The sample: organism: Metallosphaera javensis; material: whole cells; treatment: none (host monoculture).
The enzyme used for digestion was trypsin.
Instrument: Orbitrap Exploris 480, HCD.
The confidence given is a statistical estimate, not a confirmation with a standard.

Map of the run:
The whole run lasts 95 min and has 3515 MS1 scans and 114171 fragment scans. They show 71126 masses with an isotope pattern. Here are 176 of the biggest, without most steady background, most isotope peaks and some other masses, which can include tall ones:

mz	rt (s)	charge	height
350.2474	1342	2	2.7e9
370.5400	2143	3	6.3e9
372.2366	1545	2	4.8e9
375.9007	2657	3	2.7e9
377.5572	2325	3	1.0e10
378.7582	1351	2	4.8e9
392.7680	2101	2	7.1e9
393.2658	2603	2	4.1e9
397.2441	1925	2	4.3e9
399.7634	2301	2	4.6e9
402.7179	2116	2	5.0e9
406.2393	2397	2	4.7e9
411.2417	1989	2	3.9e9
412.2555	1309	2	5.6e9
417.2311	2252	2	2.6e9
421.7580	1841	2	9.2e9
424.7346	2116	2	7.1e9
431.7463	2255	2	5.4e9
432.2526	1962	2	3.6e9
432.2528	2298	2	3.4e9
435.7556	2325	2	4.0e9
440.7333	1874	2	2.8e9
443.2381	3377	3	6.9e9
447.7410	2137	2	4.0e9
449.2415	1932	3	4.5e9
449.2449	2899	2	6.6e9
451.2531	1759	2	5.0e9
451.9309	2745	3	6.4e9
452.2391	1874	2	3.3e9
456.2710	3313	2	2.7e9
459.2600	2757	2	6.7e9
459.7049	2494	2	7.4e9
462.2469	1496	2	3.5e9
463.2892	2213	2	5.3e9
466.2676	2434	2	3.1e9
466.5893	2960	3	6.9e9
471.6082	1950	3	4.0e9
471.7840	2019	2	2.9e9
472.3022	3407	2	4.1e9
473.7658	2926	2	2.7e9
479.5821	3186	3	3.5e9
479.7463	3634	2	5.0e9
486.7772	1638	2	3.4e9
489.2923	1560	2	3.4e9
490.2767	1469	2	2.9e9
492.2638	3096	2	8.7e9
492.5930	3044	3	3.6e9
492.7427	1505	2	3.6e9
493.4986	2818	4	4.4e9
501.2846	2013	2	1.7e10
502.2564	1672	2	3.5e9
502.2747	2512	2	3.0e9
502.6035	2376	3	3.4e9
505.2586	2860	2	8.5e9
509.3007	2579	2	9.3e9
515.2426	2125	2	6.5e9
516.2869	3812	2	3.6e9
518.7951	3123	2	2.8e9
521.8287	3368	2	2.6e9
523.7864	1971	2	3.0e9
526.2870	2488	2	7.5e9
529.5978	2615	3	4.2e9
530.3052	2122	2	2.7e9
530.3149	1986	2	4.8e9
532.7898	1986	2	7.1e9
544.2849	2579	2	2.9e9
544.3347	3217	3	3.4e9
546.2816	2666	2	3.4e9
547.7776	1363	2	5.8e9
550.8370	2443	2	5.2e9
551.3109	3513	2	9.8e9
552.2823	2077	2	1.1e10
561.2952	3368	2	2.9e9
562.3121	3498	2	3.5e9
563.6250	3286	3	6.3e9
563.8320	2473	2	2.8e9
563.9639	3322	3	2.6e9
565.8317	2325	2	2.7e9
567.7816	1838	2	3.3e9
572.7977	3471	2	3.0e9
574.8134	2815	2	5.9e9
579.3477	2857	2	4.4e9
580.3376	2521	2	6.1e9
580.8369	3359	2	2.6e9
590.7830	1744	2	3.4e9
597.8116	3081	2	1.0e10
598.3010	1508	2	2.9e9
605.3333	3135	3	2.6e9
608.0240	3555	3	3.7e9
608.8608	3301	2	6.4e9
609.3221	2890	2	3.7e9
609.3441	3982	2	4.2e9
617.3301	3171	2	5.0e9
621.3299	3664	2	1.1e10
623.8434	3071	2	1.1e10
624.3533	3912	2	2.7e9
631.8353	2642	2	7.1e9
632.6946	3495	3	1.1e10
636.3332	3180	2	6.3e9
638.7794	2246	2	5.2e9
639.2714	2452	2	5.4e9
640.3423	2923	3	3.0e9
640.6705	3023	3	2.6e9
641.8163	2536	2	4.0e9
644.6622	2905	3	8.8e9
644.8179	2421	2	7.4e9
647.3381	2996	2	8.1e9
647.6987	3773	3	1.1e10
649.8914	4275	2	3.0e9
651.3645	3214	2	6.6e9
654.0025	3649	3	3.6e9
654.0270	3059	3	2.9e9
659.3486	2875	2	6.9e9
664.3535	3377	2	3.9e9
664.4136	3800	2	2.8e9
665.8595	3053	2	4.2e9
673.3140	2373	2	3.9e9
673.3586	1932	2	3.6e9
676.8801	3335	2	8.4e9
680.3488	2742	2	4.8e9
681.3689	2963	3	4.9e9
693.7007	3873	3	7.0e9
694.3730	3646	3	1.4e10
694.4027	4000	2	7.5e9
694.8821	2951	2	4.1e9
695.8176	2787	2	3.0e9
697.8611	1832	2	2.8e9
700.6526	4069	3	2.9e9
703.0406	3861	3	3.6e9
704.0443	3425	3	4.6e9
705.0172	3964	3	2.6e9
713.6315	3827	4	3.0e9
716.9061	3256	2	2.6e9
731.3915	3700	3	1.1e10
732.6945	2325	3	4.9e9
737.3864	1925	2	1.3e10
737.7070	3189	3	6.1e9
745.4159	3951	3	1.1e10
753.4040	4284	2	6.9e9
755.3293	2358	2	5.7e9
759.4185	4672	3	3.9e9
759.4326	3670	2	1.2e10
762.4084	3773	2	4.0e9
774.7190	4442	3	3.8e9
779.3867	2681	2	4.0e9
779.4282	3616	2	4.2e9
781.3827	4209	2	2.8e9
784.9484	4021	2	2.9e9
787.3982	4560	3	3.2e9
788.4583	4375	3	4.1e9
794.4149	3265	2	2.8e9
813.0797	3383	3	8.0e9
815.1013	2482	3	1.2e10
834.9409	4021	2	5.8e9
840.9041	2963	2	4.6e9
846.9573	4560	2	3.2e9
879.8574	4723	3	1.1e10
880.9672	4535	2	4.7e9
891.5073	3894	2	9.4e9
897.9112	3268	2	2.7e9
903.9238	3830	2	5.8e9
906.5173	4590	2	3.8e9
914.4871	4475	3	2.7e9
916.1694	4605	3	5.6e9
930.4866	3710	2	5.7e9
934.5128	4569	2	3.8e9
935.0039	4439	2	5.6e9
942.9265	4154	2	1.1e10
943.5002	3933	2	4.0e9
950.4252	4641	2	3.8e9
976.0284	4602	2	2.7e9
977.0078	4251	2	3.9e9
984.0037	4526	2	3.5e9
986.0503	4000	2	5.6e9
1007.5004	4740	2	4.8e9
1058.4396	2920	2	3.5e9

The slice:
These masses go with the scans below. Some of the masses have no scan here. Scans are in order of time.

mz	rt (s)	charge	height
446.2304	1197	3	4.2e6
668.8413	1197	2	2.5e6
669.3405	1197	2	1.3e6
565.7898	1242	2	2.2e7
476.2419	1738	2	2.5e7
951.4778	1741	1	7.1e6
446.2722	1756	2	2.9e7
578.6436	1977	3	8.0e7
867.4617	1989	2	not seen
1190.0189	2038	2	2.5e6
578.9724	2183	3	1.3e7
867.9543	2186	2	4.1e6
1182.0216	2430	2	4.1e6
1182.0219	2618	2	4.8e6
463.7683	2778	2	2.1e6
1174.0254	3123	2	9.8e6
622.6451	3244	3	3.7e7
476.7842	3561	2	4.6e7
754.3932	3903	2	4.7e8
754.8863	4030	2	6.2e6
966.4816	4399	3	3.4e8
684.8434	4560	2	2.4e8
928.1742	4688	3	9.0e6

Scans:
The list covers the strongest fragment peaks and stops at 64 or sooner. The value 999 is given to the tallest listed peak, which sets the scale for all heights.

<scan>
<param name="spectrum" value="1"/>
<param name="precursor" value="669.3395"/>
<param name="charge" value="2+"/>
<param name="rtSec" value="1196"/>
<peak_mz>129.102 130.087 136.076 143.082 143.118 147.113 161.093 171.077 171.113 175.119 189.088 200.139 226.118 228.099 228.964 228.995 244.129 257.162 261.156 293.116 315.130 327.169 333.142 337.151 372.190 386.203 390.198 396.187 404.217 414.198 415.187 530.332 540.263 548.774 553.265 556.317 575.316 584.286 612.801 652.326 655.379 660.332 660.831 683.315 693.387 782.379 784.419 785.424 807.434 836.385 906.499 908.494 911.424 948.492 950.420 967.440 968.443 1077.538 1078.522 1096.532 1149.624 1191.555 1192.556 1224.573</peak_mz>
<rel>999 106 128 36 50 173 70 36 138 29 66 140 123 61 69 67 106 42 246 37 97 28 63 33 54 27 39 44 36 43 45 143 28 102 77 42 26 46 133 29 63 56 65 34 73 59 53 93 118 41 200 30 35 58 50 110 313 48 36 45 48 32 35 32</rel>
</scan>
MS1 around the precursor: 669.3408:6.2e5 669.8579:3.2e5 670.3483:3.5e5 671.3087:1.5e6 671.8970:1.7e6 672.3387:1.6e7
Assigned peaks: y1-H2O at 129.10, y1-NH3 at 130.09, imm(Y) at 136.08, a2 at 143.12, y1 at 147.11, b2 at 171.11, y2-NH3 at 244.13, internal GAK at 257.16, y2 at 261.16, y3-H2O at 372.19, internal AKGE at 386.20, y3 at 390.20, internal GEVE at 415.19, y4 at 553.27, b6 at 556.32, b7 at 655.38, p-NH3^2+ at 660.33, p-NH3^2+ M+1 at 660.83, b8 at 784.42, b8 M+1 at 785.42, y8-NH3 at 950.42, y8 at 967.44, y8 M+1 at 968.44, y9-H2O at 1077.54, y9-NH3 at 1078.52
Putative IDs:
1) LGAKGEVEYENK with an M+1 precursor (99%)

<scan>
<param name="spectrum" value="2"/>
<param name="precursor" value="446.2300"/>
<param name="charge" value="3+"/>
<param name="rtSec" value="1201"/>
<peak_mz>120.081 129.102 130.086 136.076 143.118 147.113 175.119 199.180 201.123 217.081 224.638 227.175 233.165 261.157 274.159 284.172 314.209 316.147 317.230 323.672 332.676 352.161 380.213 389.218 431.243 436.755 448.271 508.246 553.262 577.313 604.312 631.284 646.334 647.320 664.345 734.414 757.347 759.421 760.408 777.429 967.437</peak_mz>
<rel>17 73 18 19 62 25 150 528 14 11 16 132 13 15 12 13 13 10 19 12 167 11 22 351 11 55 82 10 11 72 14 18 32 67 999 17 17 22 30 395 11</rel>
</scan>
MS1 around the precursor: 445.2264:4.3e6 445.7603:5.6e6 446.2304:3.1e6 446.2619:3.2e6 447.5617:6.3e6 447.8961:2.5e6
Assigned peaks: y1-H2O at 129.10, y1-NH3 at 130.09, imm(Y) at 136.08, a2 at 143.12, y1 at 147.11, y2 at 261.16, y4 at 553.26, y8 at 967.44
Putative IDs:
1) LGAKGEVEYENK (90%)

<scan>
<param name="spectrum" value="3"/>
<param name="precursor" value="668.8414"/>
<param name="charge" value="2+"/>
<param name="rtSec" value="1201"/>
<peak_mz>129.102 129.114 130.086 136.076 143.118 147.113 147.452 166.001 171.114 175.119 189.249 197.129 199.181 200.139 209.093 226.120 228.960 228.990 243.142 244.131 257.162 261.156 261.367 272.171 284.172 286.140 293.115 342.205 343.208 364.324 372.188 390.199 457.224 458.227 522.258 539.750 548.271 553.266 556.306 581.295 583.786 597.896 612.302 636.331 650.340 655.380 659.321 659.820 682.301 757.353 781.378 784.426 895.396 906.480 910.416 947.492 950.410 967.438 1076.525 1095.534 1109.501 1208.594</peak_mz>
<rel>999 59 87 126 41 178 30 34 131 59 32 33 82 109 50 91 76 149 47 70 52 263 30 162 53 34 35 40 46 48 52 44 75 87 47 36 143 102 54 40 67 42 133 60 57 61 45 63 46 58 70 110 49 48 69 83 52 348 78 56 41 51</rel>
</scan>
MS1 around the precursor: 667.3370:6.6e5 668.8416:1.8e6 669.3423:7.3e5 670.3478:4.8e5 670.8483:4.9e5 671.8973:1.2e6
Same neutral mass as scan 2, in a different charge state and at about the same time. Shared peaks include that scan's y1, y2, y4 and y8.
Assigned peaks: y1-H2O at 129.10, y1-NH3 at 130.09, imm(Y) at 136.08, a2 at 143.12, y1 at 147.11, b2 at 171.11, internal AK at 200.14, y2-NH3 at 244.13, internal GAK at 257.16, y2 at 261.16, internal GEV at 286.14, internal EY at 293.12, y3-H2O at 372.19, y3 at 390.20, y9-NH3^2+ at 539.75, y9^2+ at 548.27, y4 at 553.27, b6 at 556.31, y10^2+ at 583.79, y11^2+ at 612.30, b7 at 655.38, y5 at 682.30, y6 at 781.38, b8 at 784.43, y7 at 910.42, b9 at 947.49, y8-NH3 at 950.41, y8 at 967.44, b10 at 1076.53, y9 at 1095.53
Putative IDs:
1) LGAKGEVEYENK (99%)

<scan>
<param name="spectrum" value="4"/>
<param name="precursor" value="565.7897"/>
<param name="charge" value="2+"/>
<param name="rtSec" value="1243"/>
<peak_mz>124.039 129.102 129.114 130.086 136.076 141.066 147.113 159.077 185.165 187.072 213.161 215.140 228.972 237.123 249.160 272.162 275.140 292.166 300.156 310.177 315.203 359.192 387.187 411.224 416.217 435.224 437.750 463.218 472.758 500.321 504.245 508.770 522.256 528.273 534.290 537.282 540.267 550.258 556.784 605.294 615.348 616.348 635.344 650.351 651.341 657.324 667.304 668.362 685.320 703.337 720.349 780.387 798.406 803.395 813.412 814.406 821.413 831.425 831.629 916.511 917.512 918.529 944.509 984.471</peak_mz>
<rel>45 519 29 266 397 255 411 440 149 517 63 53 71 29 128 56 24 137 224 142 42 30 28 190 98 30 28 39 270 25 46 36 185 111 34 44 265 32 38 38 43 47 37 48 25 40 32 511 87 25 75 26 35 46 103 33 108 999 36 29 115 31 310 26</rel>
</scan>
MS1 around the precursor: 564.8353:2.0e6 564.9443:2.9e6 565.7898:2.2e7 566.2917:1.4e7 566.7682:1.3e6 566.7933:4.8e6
Assigned peaks: y1-H2O at 129.10, y1-NH3 at 130.09, imm(Y) at 136.08, y1 at 147.11, a2 at 159.08, b2 at 187.07, a3 at 272.16, y2-H2O at 292.17, b3 at 300.16, y2 at 310.18, internal KET at 359.19, y3 at 411.22, y6^2+ at 416.22, a4 at 435.22, b4 at 463.22, y7^2+ at 472.76, y4-H2O at 522.26, y8-H2O^2+ at 528.27, internal EIYK at 534.29, y8^2+ at 537.28, y4 at 540.27, p-H2O^2+ at 556.78, y5-H2O at 650.35, y5-NH3 at 651.34, y5 at 668.36, b6-NH3 at 703.34, b7-H2O at 803.40, y6-H2O at 813.41, y6-NH3 at 814.41, b7 at 821.41, y6 at 831.43, y7 at 944.51, b8 at 984.47
Putative IDs:
1) GEIYKETYK (99%)

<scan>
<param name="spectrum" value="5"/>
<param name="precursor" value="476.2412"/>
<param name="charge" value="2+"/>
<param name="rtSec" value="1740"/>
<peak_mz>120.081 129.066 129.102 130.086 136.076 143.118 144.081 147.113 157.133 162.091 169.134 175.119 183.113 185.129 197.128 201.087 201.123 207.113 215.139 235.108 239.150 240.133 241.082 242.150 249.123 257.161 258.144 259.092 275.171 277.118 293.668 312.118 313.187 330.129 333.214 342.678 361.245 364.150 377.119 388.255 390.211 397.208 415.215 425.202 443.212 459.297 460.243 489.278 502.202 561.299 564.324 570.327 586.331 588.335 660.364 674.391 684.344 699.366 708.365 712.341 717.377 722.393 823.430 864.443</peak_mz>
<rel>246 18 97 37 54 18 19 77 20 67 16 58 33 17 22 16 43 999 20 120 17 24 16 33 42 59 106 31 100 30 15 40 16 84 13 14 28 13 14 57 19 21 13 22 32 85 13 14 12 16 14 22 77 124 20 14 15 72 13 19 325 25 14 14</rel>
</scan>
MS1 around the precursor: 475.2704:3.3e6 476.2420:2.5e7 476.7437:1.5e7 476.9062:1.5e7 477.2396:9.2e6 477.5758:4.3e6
Assigned peaks: imm(F) at 120.08, y1-H2O at 129.10, y1-NH3 at 130.09, y1 at 147.11, internal AL-CO at 157.13, internal AL at 185.13, internal EA at 201.09, a2 at 207.11, b2 at 235.11, internal EE-H2O at 241.08, internal LQ at 242.15, internal FE-CO at 249.12, y2-H2O at 257.16, y2-NH3 at 258.14, internal EE at 259.09, y2 at 275.17, internal FE at 277.12, internal EEA-H2O at 312.12, internal ALQ at 313.19, internal EEA at 330.13, b3 at 364.15, y3 at 388.26, internal EEAL at 443.21, y5-H2O at 570.33, y5 at 588.34, y6-H2O at 699.37, y6 at 717.38, y7 at 864.44
Putative IDs:
1) SFEEALQK (99%)
Likely co-fragmented peptide: GSHYGPIMPVSQR (3+, m/z 476.91): y1 at 175.12, y3 at 390.21, y4 at 489.28, b5 at 502.20, y5 at 586.33, b7 at 712.34

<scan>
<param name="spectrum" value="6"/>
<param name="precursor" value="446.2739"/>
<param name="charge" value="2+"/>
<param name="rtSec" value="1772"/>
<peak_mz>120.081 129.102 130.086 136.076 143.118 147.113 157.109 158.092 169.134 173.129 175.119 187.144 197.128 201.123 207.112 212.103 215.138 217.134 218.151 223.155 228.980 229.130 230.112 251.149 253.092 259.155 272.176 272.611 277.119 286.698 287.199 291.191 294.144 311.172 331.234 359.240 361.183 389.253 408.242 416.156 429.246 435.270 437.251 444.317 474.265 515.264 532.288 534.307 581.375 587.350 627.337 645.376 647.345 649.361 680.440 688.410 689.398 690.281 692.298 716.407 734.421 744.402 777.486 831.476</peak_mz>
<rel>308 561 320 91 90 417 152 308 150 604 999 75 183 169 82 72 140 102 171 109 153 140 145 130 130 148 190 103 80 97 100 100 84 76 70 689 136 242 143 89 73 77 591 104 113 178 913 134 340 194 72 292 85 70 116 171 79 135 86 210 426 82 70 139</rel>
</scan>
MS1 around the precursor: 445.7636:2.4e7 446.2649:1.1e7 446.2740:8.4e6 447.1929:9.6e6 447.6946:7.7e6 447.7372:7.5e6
Assigned peaks: y1-H2O at 129.10, y1-NH3 at 130.09, y1 at 147.11, y2-NH3 at 201.12, b2 at 212.10, y2 at 218.15, y5^2+ at 291.19, b3-NH3 at 294.14, b3 at 311.17, y3 at 331.23, y7^2+ at 389.25, y4 at 444.32, y5 at 581.38, y6 at 680.44, y7 at 777.49
Putative IDs:
1) NPVHILAK (99%)
Likely co-fragmented peptide: RFIDLAR (2+, m/z 445.76): y1 at 175.12, y3 at 359.24, y4 at 474.27, b4 at 532.29, y5 at 587.35, b5 at 645.38, b6 at 716.41, y6 at 734.42

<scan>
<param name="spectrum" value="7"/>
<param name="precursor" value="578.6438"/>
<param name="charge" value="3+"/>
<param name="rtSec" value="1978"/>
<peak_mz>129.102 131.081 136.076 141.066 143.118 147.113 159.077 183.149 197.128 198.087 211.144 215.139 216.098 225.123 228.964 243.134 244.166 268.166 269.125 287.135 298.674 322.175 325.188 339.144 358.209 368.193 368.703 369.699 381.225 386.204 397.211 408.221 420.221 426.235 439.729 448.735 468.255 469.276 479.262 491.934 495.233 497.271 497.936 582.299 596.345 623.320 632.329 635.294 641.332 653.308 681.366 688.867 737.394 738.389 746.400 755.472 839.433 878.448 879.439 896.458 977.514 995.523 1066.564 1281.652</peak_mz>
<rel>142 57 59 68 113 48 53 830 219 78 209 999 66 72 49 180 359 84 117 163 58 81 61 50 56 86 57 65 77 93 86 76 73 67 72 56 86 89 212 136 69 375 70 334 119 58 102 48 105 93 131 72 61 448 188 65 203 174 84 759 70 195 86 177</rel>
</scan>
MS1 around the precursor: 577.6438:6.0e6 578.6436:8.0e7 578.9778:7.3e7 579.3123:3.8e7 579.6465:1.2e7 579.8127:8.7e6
Assigned peaks: y1-H2O at 129.10, internal GT-CO at 131.08, internal GT-H2O at 141.07, y1 at 147.11, internal GT at 159.08, internal IP-CO at 183.15, internal GGT-H2O at 198.09, internal IP at 211.14, a2 at 215.14, internal GGT at 216.10, b2-H2O at 225.12, b2 at 243.13, y2 at 244.17, internal PLG at 268.17, internal GGTA at 287.14, b3-H2O at 322.18, internal PLGG at 325.19, internal NSH at 339.14, y7^2+ at 369.70, y3 at 381.23, y8^2+ at 420.22, internal PLGGT at 426.24, y9-H2O^2+ at 439.73, y9^2+ at 448.74, y4 at 468.26, internal PLGGTA at 497.27, y16^3+ at 497.94, y5 at 582.30, y14-H2O^2+ at 632.33, y14^2+ at 641.33, y6 at 681.37, y15-H2O^2+ at 688.87, y16-H2O^2+ at 737.39, y7 at 738.39, y16^2+ at 746.40, y8 at 839.43, y9-H2O at 878.45, y9-NH3 at 879.44, y9 at 896.46, y10-H2O at 977.51, y10 at 995.52, y11 at 1066.56, y14 at 1281.65
Putative IDs:
1) EIPLGGTAVGTGVNSHPK (99%)

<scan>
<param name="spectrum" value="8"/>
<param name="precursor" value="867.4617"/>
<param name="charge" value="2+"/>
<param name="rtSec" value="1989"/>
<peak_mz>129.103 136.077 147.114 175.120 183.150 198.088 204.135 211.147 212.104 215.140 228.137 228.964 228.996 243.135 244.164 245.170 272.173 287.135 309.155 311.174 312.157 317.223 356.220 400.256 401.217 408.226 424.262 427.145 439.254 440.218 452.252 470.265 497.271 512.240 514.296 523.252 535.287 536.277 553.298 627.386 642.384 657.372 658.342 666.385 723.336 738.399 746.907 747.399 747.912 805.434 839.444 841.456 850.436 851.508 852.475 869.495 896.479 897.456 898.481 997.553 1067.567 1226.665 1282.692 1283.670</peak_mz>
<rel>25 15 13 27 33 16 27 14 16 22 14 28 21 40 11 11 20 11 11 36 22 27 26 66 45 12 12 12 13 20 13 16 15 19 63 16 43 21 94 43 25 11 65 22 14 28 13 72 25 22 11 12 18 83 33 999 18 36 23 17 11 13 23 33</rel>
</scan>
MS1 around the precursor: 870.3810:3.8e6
Same neutral mass as scan 7, in a different charge state and at about the same time. Shared peaks include that scan's b2, y1, y2, y7, y8 and y9.
Assigned peaks: y1-H2O at 129.10, y1 at 147.11, a2 at 215.14, b2 at 243.14, y2 at 244.16, y9-NH3^2+ at 440.22, y7 at 738.40, y8 at 839.44, y9 at 896.48
Putative IDs:
1) EIPLGGTAVGTGVNSHPK (90%)

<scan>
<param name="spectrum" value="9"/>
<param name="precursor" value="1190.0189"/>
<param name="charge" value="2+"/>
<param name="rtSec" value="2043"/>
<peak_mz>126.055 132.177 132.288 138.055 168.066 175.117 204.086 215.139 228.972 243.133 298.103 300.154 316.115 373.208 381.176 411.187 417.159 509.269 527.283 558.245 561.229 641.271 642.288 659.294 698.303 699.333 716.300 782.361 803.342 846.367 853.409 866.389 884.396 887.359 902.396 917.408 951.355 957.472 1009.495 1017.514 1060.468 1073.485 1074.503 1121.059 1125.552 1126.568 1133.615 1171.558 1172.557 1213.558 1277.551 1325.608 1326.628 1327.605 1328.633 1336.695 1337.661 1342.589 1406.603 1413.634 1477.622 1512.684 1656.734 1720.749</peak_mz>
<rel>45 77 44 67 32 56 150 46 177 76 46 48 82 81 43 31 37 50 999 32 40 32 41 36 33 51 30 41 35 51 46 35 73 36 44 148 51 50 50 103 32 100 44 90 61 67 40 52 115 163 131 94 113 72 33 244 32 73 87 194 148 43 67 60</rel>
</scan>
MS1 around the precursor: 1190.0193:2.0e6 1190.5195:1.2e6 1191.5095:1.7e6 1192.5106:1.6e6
Assigned peaks: a2 at 215.14, b2 at 243.13, internal EGE-H2O at 298.10, b3 at 300.15, internal EGE at 316.12, y3 at 373.21, internal PGPE at 381.18, b4-H2O at 411.19, internal GEET at 417.16, y5-H2O at 509.27, y5 at 527.28, b5 at 558.25, b6-H2O at 641.27, b6 at 659.29, b7-H2O at 698.30, y7 at 699.33, b7 at 716.30, b8 at 803.34, y8 at 846.37, y9-CH4SO at 853.41, b9-H2O at 884.40, b9 at 902.40, y9 at 917.41, y11-CH4SO at 1009.50, y11 at 1073.49, y13-CH4SO at 1213.56, y13 at 1277.55, y14-CH4SO at 1342.59, y14 at 1406.60, y15-CH4SO at 1413.63, y15 at 1477.62, y18 at 1720.75
Putative IDs:
1) LEGEETGSVAEGM(ox)GVAM(ox)GDPGPEK (99%)

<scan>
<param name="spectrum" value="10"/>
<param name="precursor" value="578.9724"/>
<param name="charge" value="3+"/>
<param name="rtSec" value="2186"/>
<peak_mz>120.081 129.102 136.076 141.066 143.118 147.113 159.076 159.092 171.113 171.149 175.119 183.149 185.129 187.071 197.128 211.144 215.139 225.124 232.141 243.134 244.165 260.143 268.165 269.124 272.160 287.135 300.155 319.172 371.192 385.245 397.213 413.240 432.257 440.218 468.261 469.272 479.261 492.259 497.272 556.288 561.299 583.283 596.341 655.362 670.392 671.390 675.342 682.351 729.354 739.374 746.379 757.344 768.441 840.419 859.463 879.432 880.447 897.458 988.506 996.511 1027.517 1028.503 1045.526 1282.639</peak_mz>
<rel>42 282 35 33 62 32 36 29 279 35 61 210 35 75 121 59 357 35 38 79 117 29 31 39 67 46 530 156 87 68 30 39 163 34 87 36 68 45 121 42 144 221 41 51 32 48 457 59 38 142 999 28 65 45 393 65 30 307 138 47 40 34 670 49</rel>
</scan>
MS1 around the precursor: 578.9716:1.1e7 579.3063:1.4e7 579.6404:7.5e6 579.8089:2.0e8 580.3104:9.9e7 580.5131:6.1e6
Relative to scan 7, this peptide measures about 0.99 Da heavier. Recurring here: that scan's b2, y1, y2 and y4. Shifted by that mass: that scan's y5 to 583.28, y6 to 682.35, y7 to 739.37, y8 to 840.42, y10 to 996.51.
Assigned peaks: y1-H2O at 129.10, y1 at 147.11, a2 at 215.14, b2-H2O at 225.12, b2 at 243.13, y2 at 244.17, internal PLG at 268.17, internal TAV at 272.16, internal GGTA at 287.14, y9-H2O^2+ at 440.22, y4 at 468.26, internal PLGGTA at 497.27, y5 at 583.28, y6 at 682.35, y7 at 739.37, b16^2+ at 746.38, y8 at 840.42, y9-H2O at 879.43, y10 at 996.51, y14 at 1282.64
Putative IDs:
1) EIPLGGTAVGTGVN(deam)SHPK (99%)

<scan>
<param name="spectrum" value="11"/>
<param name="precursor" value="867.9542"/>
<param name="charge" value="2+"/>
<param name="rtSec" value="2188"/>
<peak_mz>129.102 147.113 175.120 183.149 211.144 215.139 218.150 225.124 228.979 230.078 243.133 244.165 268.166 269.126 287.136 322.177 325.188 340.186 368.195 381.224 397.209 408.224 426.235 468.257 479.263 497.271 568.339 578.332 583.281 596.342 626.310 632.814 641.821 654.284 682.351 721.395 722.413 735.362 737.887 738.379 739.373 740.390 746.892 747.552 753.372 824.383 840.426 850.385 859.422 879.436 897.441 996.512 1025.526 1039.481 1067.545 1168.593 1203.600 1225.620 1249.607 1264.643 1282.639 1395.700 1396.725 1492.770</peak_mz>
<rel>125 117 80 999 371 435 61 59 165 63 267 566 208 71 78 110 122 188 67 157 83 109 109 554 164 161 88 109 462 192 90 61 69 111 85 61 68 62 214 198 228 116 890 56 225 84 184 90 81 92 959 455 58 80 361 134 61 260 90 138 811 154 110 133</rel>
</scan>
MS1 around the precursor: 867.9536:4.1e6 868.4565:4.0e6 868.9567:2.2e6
The same neutral mass as scan 10, at another charge and at about the same time. Recurring here: that scan's y2, y4, y5, y6, y7, y8, y10 and y14.
Assigned peaks: y1-H2O at 129.10, y1 at 147.11, internal IP-CO at 183.15, internal IP at 211.14, a2 at 215.14, b2-H2O at 225.12, b2 at 243.13, y2 at 244.17, internal PLG at 268.17, internal GGTA at 287.14, b3-H2O at 322.18, internal PLGG at 325.19, b3 at 340.19, y3 at 381.22, internal PLGGT at 426.24, y4 at 468.26, internal PLGGTA at 497.27, y5 at 583.28, y14-H2O^2+ at 632.81, y14^2+ at 641.82, y6 at 682.35, b8-H2O at 721.40, y16-H2O^2+ at 737.89, y16-NH3^2+ at 738.38, y7 at 739.37, y16^2+ at 746.89, y8 at 840.43, y9-H2O at 879.44, y9 at 897.44, y10 at 996.51, y11 at 1067.55, y12 at 1168.59, y13 at 1225.62, y14 at 1282.64, y16 at 1492.77
Putative IDs:
1) EIPLGGTAVGTGVN(deam)SHPK (99%)

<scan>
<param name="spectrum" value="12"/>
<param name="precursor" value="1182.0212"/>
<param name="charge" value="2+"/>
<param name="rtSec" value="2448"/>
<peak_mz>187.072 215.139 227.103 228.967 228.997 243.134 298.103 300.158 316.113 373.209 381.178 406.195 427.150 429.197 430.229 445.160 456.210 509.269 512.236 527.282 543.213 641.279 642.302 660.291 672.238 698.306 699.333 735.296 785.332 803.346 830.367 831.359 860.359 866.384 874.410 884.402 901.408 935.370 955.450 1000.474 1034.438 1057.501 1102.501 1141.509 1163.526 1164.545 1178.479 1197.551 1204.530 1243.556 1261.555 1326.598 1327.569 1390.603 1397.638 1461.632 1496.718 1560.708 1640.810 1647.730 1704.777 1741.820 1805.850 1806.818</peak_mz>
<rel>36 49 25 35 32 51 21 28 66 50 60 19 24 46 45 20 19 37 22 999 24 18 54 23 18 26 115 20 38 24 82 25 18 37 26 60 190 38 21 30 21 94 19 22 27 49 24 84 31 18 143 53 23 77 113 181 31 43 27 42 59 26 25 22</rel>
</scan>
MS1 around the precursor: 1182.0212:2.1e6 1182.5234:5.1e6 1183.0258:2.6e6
Relative to scan 9, the neutral mass is about 16.00 Da lighter. The peaks in common include that scan's b2, b3, b8, y3, y5 and y7. Shifted by that mass: that scan's y8 to 830.37, y9 to 901.41, y11 to 1057.50, y13 to 1261.56, y14 to 1390.60.
Assigned peaks: internal EG at 187.07, a2 at 215.14, internal PE at 227.10, b2 at 243.13, internal EGE-H2O at 298.10, b3 at 300.16, internal EGE at 316.11, y3 at 373.21, internal PGPE at 381.18, b4 at 429.20, y4 at 430.23, internal EGEE at 445.16, y5-H2O at 509.27, y5 at 527.28, b6-H2O at 641.28, y6 at 642.30, b7-H2O at 698.31, y7 at 699.33, b8-H2O at 785.33, b8 at 803.35, y8 at 830.37, b9-H2O at 884.40, y9 at 901.41, b10-H2O at 955.45, y10 at 1000.47, y11 at 1057.50, b11 at 1102.50, b12-H2O at 1141.51, y13-CH4SO at 1197.55, y12 at 1204.53, y13-H2O at 1243.56, y13 at 1261.56, y14-CH4SO at 1326.60, y14 at 1390.60, y15-CH4SO at 1397.64, y15 at 1461.63, y16 at 1560.71, y17 at 1647.73, y18 at 1704.78
Putative IDs:
1) LEGEETGSVAEGM(ox)GVAMGDPGPEK (99%)

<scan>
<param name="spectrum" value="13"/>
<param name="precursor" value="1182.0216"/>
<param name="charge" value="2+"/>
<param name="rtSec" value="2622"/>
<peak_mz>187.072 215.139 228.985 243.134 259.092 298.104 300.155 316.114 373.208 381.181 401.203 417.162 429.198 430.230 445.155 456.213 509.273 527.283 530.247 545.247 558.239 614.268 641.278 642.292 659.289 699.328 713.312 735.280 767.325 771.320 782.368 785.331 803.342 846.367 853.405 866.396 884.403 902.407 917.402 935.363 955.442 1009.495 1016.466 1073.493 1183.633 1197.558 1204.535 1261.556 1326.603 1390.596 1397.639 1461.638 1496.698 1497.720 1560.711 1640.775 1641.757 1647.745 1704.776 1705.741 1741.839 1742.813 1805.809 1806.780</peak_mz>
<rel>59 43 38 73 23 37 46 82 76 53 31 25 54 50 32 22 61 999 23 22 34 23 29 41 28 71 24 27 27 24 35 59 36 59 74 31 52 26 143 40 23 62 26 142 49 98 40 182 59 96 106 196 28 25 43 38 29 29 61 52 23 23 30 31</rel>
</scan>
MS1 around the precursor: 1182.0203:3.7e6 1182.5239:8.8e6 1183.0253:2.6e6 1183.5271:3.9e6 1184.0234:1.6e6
Same precursor as scan 12, but 3 min later. A modification may sit on another residue here, which would move the fragments between the two sites. Recurring here: that scan's y5, y7, y12, y13, y14, y15, y16 and y17.
Assigned peaks: internal EG at 187.07, a2 at 215.14, b2 at 243.13, internal EE at 259.09, internal EGE-H2O at 298.10, b3 at 300.16, internal EGE at 316.11, y3 at 373.21, a4 at 401.20, internal GEET at 417.16, b4 at 429.20, y4 at 430.23, internal EGEE at 445.16, y5-H2O at 509.27, y5 at 527.28, a5 at 530.25, b5 at 558.24, b6-H2O at 641.28, b6 at 659.29, y7 at 699.33, y8-CH4SO at 782.37, b8-H2O at 785.33, b8 at 803.34, y8 at 846.37, y9-CH4SO at 853.41, b9-H2O at 884.40, b9 at 902.41, y9 at 917.40, b10-H2O at 955.44, y11-CH4SO at 1009.50, y10 at 1016.47, y11 at 1073.49, y13-CH4SO at 1197.56, y12 at 1204.54, y13 at 1261.56, y14-CH4SO at 1326.60, y14 at 1390.60, y15-CH4SO at 1397.64, y15 at 1461.64, y16-CH4SO at 1496.70, y16 at 1560.71, y17 at 1647.75, y19 at 1805.81
Putative IDs:
1) LEGEETGSVAEGMGVAM(ox)GDPGPEK (99%)

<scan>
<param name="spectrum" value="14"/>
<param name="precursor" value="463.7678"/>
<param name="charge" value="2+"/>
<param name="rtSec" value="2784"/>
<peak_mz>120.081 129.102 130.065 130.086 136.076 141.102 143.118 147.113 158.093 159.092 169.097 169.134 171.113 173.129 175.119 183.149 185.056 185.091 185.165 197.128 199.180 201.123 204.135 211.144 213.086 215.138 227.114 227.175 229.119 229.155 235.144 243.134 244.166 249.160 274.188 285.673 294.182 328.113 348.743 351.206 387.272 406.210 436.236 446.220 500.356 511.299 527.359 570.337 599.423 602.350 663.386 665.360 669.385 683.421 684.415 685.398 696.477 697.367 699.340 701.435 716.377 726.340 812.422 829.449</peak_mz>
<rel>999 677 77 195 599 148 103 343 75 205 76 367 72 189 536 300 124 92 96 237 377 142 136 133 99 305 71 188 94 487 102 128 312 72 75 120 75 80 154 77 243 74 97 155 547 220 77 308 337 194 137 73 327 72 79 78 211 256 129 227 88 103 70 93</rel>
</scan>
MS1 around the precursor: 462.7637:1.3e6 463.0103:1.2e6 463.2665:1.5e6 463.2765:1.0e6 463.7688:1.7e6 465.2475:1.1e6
Assigned peaks: y1-NH3 at 158.09, y1 at 175.12, y2 at 274.19, b3 at 328.11, y6^2+ at 348.74, y3 at 387.27, y4 at 500.36, y5 at 599.42, y6 at 696.48
Putative IDs:
1) DDPVLIVR (99%)

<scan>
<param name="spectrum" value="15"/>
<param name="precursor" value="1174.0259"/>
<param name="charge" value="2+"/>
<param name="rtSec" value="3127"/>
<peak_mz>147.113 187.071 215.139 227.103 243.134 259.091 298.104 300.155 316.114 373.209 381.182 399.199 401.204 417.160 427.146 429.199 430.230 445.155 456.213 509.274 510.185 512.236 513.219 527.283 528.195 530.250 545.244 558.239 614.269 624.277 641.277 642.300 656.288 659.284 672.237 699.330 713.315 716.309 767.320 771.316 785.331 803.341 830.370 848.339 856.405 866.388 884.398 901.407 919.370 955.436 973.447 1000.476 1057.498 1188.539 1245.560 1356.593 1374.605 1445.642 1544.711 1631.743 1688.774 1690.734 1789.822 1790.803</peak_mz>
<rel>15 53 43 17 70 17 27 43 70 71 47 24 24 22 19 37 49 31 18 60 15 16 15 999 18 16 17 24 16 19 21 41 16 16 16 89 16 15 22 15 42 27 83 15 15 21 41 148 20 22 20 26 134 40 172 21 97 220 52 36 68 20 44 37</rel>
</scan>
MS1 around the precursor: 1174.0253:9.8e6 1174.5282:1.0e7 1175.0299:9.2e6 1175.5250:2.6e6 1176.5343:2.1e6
Compared with scan 12, the neutral mass is about 15.99 Da lighter. Shared peaks include that scan's y3, y4, y5, y7, y8, y9, y10 and y11. Shifted by that mass: that scan's y12 to 1188.54, y13 to 1245.56, y14 to 1374.61, y15 to 1445.64, y16 to 1544.71.
Assigned peaks: y1 at 147.11, internal EG at 187.07, a2 at 215.14, internal PE at 227.10, b2 at 243.13, internal EE at 259.09, internal EGE-H2O at 298.10, b3 at 300.16, internal EGE at 316.11, y3 at 373.21, a4 at 401.20, internal GEET at 417.16, b4 at 429.20, y4 at 430.23, internal EGEE at 445.16, y5-H2O at 509.27, y5 at 527.28, a5 at 530.25, b5 at 558.24, b6-H2O at 641.28, b6 at 659.28, y7 at 699.33, b7 at 716.31, b8-H2O at 785.33, b8 at 803.34, y8 at 830.37, b9-H2O at 884.40, y9 at 901.41, b10-H2O at 955.44, b10 at 973.45, y10 at 1000.48, y11 at 1057.50, y12 at 1188.54, y13 at 1245.56, y14-H2O at 1356.59, y14 at 1374.61, y15 at 1445.64, y16 at 1544.71, y17 at 1631.74, y18 at 1688.77, y19 at 1789.82
Putative IDs:
1) LEGEETGSVAEGMGVAMGDPGPEK (99%)

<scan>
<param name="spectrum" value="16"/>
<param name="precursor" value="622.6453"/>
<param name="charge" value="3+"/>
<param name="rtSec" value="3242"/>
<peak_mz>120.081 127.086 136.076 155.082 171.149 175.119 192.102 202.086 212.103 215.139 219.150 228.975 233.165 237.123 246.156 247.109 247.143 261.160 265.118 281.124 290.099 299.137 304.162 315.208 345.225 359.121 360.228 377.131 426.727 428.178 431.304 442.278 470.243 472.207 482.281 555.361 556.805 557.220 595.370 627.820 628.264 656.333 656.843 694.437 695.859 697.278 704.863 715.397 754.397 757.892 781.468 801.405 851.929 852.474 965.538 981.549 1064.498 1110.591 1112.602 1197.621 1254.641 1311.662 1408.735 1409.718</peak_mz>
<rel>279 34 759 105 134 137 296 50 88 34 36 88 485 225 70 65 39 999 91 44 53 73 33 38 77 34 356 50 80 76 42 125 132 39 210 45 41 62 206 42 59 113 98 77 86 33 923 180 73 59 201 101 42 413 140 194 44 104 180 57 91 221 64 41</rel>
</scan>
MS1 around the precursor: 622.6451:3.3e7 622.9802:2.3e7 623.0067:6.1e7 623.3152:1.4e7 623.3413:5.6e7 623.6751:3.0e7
Assigned peaks: imm(F) at 120.08, imm(Y) at 136.08, y1 at 175.12, a2 at 237.12, b2-H2O at 247.11, b2 at 265.12, internal SSD at 290.10, y3 at 345.23, internal SSDS at 377.13, y7^2+ at 426.73, y4 at 442.28, y5 at 555.36, y9^2+ at 556.81, y6 at 715.40, y13^2+ at 757.89, y14^2+ at 801.41, y15^2+ at 851.93, y8 at 965.54, y9 at 1112.60, y12-H2O at 1409.72
Putative IDs:
1) YTSSDSIFLHC(cam)LPAVR (99%)

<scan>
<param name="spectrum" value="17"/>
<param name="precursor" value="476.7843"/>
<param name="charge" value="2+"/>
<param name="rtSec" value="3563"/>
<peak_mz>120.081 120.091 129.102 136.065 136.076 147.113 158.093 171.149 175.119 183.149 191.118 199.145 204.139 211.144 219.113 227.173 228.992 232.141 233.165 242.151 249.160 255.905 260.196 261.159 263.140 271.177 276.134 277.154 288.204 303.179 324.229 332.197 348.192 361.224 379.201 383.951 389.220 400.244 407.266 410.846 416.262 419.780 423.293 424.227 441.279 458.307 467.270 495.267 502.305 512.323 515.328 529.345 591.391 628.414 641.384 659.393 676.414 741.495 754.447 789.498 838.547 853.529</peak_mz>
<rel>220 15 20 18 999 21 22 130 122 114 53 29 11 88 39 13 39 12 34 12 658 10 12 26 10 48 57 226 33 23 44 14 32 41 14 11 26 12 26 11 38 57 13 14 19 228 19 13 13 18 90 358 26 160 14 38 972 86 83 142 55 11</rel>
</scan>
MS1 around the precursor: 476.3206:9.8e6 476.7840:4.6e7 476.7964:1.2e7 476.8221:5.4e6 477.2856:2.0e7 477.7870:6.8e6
Assigned peaks: imm(F) at 120.08, imm(Y) at 136.08, y1-NH3 at 158.09, y1 at 175.12, internal FA-CO at 191.12, internal FA at 219.11, internal LF-CO at 233.17, internal AGI at 242.15, a2 at 249.16, internal LF at 261.16, y2-NH3 at 271.18, internal FAG at 276.13, b2 at 277.15, y2 at 288.20, internal LFA at 332.20, internal LFAG at 389.22, b3 at 424.23, y4-NH3 at 441.28, y4 at 458.31, y5-NH3 at 512.32, y5 at 529.35, y6-NH3 at 659.39, y6 at 676.41, y7 at 789.50
Putative IDs:
1) YLFAGILR (99%)
Likely co-fragmented peptide: IPLLVLAGR (2+, m/z 476.32): b2 at 211.14, y2 at 232.14, y3 at 303.18, b3 at 324.23, y4 at 416.26, y5 at 515.33, y6 at 628.41, y7 at 741.50, y8 at 838.55

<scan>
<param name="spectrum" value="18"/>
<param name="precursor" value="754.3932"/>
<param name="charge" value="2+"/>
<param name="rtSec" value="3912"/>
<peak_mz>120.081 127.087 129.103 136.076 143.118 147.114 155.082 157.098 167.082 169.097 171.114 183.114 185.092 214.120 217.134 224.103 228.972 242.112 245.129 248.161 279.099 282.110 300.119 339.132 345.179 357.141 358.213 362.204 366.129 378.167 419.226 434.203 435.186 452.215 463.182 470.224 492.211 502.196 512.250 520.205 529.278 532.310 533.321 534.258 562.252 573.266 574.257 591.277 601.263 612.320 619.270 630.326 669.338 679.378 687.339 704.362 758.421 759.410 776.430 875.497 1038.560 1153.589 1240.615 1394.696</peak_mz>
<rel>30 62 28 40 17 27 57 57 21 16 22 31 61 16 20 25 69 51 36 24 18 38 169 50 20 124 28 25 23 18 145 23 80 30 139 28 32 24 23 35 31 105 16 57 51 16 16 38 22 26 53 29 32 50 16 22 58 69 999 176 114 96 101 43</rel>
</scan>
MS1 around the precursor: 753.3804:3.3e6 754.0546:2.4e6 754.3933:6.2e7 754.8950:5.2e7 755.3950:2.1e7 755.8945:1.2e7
Assigned peaks: imm(F) at 120.08, internal GP-CO at 127.09, y1-H2O at 129.10, imm(Y) at 136.08, a2 at 143.12, y1 at 147.11, internal GP at 155.08, internal PS-CO at 157.10, internal PS-H2O at 167.08, b2 at 171.11, internal PS at 185.09, internal PF-CO at 217.13, internal GPS-H2O at 224.10, internal GPS at 242.11, internal PF at 245.13, y2 at 248.16, internal DY at 279.10, internal PSD-H2O at 282.11, internal PSD at 300.12, y3-NH3 at 345.18, internal GPSD at 357.14, internal PFL at 358.21, y3 at 362.20, internal SDY at 366.13, internal DYV at 378.17, y4 at 419.23, b5-H2O at 452.22, internal PSDY at 463.18, b5 at 470.22, internal PFLGN at 529.28, y5 at 532.31, internal PSDYV at 562.25, internal PFLGNT at 630.33, y12^2+ at 669.34, y6 at 679.38, y7-H2O at 758.42, y7-NH3 at 759.41, y7 at 776.43, y8 at 875.50, y9 at 1038.56, y10 at 1153.59, y11 at 1240.62, y13 at 1394.70
Putative IDs:
1) IGPSDYVPFLGNTK (99%)

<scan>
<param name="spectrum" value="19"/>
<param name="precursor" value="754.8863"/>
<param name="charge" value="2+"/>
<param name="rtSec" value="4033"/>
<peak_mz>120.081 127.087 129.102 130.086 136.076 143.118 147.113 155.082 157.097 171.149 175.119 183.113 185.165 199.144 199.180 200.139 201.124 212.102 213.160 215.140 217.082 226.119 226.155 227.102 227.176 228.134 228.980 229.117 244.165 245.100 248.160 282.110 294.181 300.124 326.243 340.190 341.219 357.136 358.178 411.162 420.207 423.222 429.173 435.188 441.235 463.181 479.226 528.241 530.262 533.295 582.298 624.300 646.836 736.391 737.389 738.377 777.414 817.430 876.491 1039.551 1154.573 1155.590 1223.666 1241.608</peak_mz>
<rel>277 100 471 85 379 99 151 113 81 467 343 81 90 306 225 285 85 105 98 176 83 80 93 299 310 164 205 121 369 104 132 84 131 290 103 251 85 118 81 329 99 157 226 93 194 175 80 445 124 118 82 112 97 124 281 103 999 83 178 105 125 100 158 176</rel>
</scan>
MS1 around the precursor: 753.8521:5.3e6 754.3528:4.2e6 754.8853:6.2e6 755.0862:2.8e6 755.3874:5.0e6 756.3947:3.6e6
Compared with scan 18, the neutral mass is about 0.99 Da heavier. Recurring here: that scan's y1 and y2. Shifted by that mass: that scan's y4 to 420.21, y5 to 533.30, y7 to 777.41, y8 to 876.49, y9 to 1039.55.
Assigned peaks: imm(F) at 120.08, y1-H2O at 129.10, y1-NH3 at 130.09, imm(Y) at 136.08, a2 at 143.12, y1 at 147.11, y2 at 248.16, y4 at 420.21, internal PSDY at 463.18, internal PFLGN(deam) at 530.26, y5 at 533.30, y7 at 777.41, y8 at 876.49, y9 at 1039.55, y10 at 1154.57, y11 at 1241.61
Putative IDs:
1) IGPSDYVPFLGN(deam)TK (98%)

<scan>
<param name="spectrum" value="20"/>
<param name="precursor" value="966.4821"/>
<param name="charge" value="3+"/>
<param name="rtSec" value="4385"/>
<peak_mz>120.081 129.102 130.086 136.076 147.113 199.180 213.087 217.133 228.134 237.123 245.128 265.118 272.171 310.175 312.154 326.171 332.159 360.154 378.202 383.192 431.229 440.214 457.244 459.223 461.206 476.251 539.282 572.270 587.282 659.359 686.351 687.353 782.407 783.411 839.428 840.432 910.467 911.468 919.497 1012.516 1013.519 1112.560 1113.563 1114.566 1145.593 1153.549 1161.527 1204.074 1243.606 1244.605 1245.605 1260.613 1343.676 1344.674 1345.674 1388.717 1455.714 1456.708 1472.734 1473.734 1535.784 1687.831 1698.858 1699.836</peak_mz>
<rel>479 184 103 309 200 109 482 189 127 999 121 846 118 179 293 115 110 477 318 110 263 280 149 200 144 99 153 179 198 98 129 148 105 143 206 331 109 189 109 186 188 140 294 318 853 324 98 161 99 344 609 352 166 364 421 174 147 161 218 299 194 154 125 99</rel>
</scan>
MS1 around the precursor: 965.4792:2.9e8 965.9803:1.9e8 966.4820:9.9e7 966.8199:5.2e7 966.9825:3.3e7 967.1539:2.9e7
Assigned peaks: imm(F) at 120.08, imm(Y) at 136.08, a2 at 237.12, b2 at 265.12, y2 at 272.17, internal PYA at 332.16, b3 at 378.20, y19^2+ at 1153.55, y20^2+ at 1204.07, y21^2+ at 1260.61, y14 at 1698.86
Putative IDs:
1) TYIITPYAEFIFKDPEGNVTYYPR (65%)
Likely co-fragmented peptide: FPDVQVMTTAGPIDFYK (2+, m/z 964.98): y1 at 147.11, b2 at 245.13, y2 at 310.18, b3 at 360.15, y3 at 457.24, b4 at 459.22, y4 at 572.27, b5 at 587.28, b6 at 686.35, y6 at 782.41, y7 at 839.43, y8 at 910.47, y10 at 1112.56, y11 at 1243.61

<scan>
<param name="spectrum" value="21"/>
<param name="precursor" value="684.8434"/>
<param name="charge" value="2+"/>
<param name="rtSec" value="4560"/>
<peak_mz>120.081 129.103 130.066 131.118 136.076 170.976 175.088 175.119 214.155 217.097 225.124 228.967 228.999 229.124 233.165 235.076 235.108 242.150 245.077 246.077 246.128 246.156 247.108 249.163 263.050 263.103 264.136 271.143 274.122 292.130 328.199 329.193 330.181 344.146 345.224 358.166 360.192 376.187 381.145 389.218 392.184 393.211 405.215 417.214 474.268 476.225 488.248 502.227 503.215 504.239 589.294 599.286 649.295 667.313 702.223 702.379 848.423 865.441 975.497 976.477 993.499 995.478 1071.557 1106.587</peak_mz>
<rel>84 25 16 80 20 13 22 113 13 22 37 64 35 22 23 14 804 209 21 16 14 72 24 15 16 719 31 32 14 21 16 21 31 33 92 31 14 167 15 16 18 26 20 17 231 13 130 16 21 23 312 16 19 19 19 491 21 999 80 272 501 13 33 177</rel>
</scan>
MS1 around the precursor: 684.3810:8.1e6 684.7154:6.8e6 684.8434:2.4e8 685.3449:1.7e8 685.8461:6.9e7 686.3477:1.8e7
Assigned peaks: imm(F) at 120.08, imm(Y) at 136.08, y1 at 175.12, internal LQ-CO at 214.16, a2 at 235.11, internal LQ at 242.15, internal DE at 245.08, y2 at 246.16, b2 at 263.10, internal QY-CO at 264.14, internal QY at 292.13, y3-NH3 at 328.20, internal DEV at 344.15, y3 at 345.22, b3 at 376.19, internal FLQ at 389.22, internal YLD at 392.18, internal LQY at 405.22, y4 at 474.27, y8-H2O^2+ at 488.25, y5 at 589.29, b5-H2O at 649.30, b5 at 667.31, y6 at 702.38, y7-NH3 at 848.42, y7 at 865.44, y8-H2O at 975.50, y8-NH3 at 976.48, y8 at 993.50, y9 at 1106.59
Putative IDs:
1) DFLQYLDEVAR (99%)

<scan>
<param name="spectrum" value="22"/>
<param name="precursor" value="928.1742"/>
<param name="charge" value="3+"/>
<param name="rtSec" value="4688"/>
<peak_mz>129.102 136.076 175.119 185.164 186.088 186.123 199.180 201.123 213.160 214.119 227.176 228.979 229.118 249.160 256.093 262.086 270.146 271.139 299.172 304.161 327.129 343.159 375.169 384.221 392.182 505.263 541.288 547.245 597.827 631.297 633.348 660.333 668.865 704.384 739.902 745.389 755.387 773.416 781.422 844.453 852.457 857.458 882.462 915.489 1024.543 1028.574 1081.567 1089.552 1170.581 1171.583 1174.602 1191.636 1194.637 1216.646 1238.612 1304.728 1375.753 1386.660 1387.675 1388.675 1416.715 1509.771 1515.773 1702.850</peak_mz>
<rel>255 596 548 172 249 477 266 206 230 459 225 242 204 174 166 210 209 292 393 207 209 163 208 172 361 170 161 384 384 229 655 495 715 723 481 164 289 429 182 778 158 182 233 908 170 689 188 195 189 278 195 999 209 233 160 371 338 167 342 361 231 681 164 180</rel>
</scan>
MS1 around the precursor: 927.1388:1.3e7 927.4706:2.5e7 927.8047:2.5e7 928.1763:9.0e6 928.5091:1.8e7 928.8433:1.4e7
Assigned peaks: imm(Y) at 136.08, y1 at 175.12, a2 at 186.12, internal LL-CO at 199.18, b2 at 214.12, internal LL at 227.18, b3 at 271.14, y2 at 304.16, b4 at 384.22, b12^2+ at 541.29, y4 at 547.25, b13^2+ at 597.83, b14^2+ at 633.35, y5 at 660.33, b15^2+ at 668.87, b16^2+ at 704.38, b17^2+ at 739.90, y6 at 773.42, y7 at 844.45, y8 at 915.49, b11 at 1024.54, y9 at 1028.57, b12 at 1081.57, y10-NH3 at 1174.60, y10 at 1191.64, y11 at 1304.73, y12 at 1375.75
Putative IDs:
1) NVGLTAGKDPAGLAAAAIYIAALLNEER (99%)

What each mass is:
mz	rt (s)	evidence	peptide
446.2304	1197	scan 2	LGAKGEVEYENK
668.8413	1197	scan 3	LGAKGEVEYENK
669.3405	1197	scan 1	LGAKGEVEYENK with an M+1 precursor
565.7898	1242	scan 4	GEIYKETYK
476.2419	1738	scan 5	SFEEALQK
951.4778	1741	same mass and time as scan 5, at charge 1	SFEEALQK
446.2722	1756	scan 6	NPVHILAK
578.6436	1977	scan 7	EIPLGGTAVGTGVNSHPK
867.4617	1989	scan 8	EIPLGGTAVGTGVNSHPK
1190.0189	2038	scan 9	LEGEETGSVAEGM(ox)GVAM(ox)GDPGPEK
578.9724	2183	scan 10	EIPLGGTAVGTGVN(deam)SHPK
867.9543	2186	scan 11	EIPLGGTAVGTGVN(deam)SHPK
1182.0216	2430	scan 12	LEGEETGSVAEGM(ox)GVAMGDPGPEK
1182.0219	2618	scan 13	LEGEETGSVAEGMGVAM(ox)GDPGPEK
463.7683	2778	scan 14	DDPVLIVR
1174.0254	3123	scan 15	LEGEETGSVAEGMGVAMGDPGPEK
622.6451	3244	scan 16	YTSSDSIFLHC(cam)LPAVR
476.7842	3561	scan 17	YLFAGILR
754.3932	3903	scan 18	IGPSDYVPFLGNTK
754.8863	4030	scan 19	IGPSDYVPFLGN(deam)TK
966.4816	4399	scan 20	TYIITPYAEFIFKDPEGNVTYYPR (uncertain)
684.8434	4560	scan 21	DFLQYLDEVAR
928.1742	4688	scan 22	NVGLTAGKDPAGLAAAAIYIAALLNEER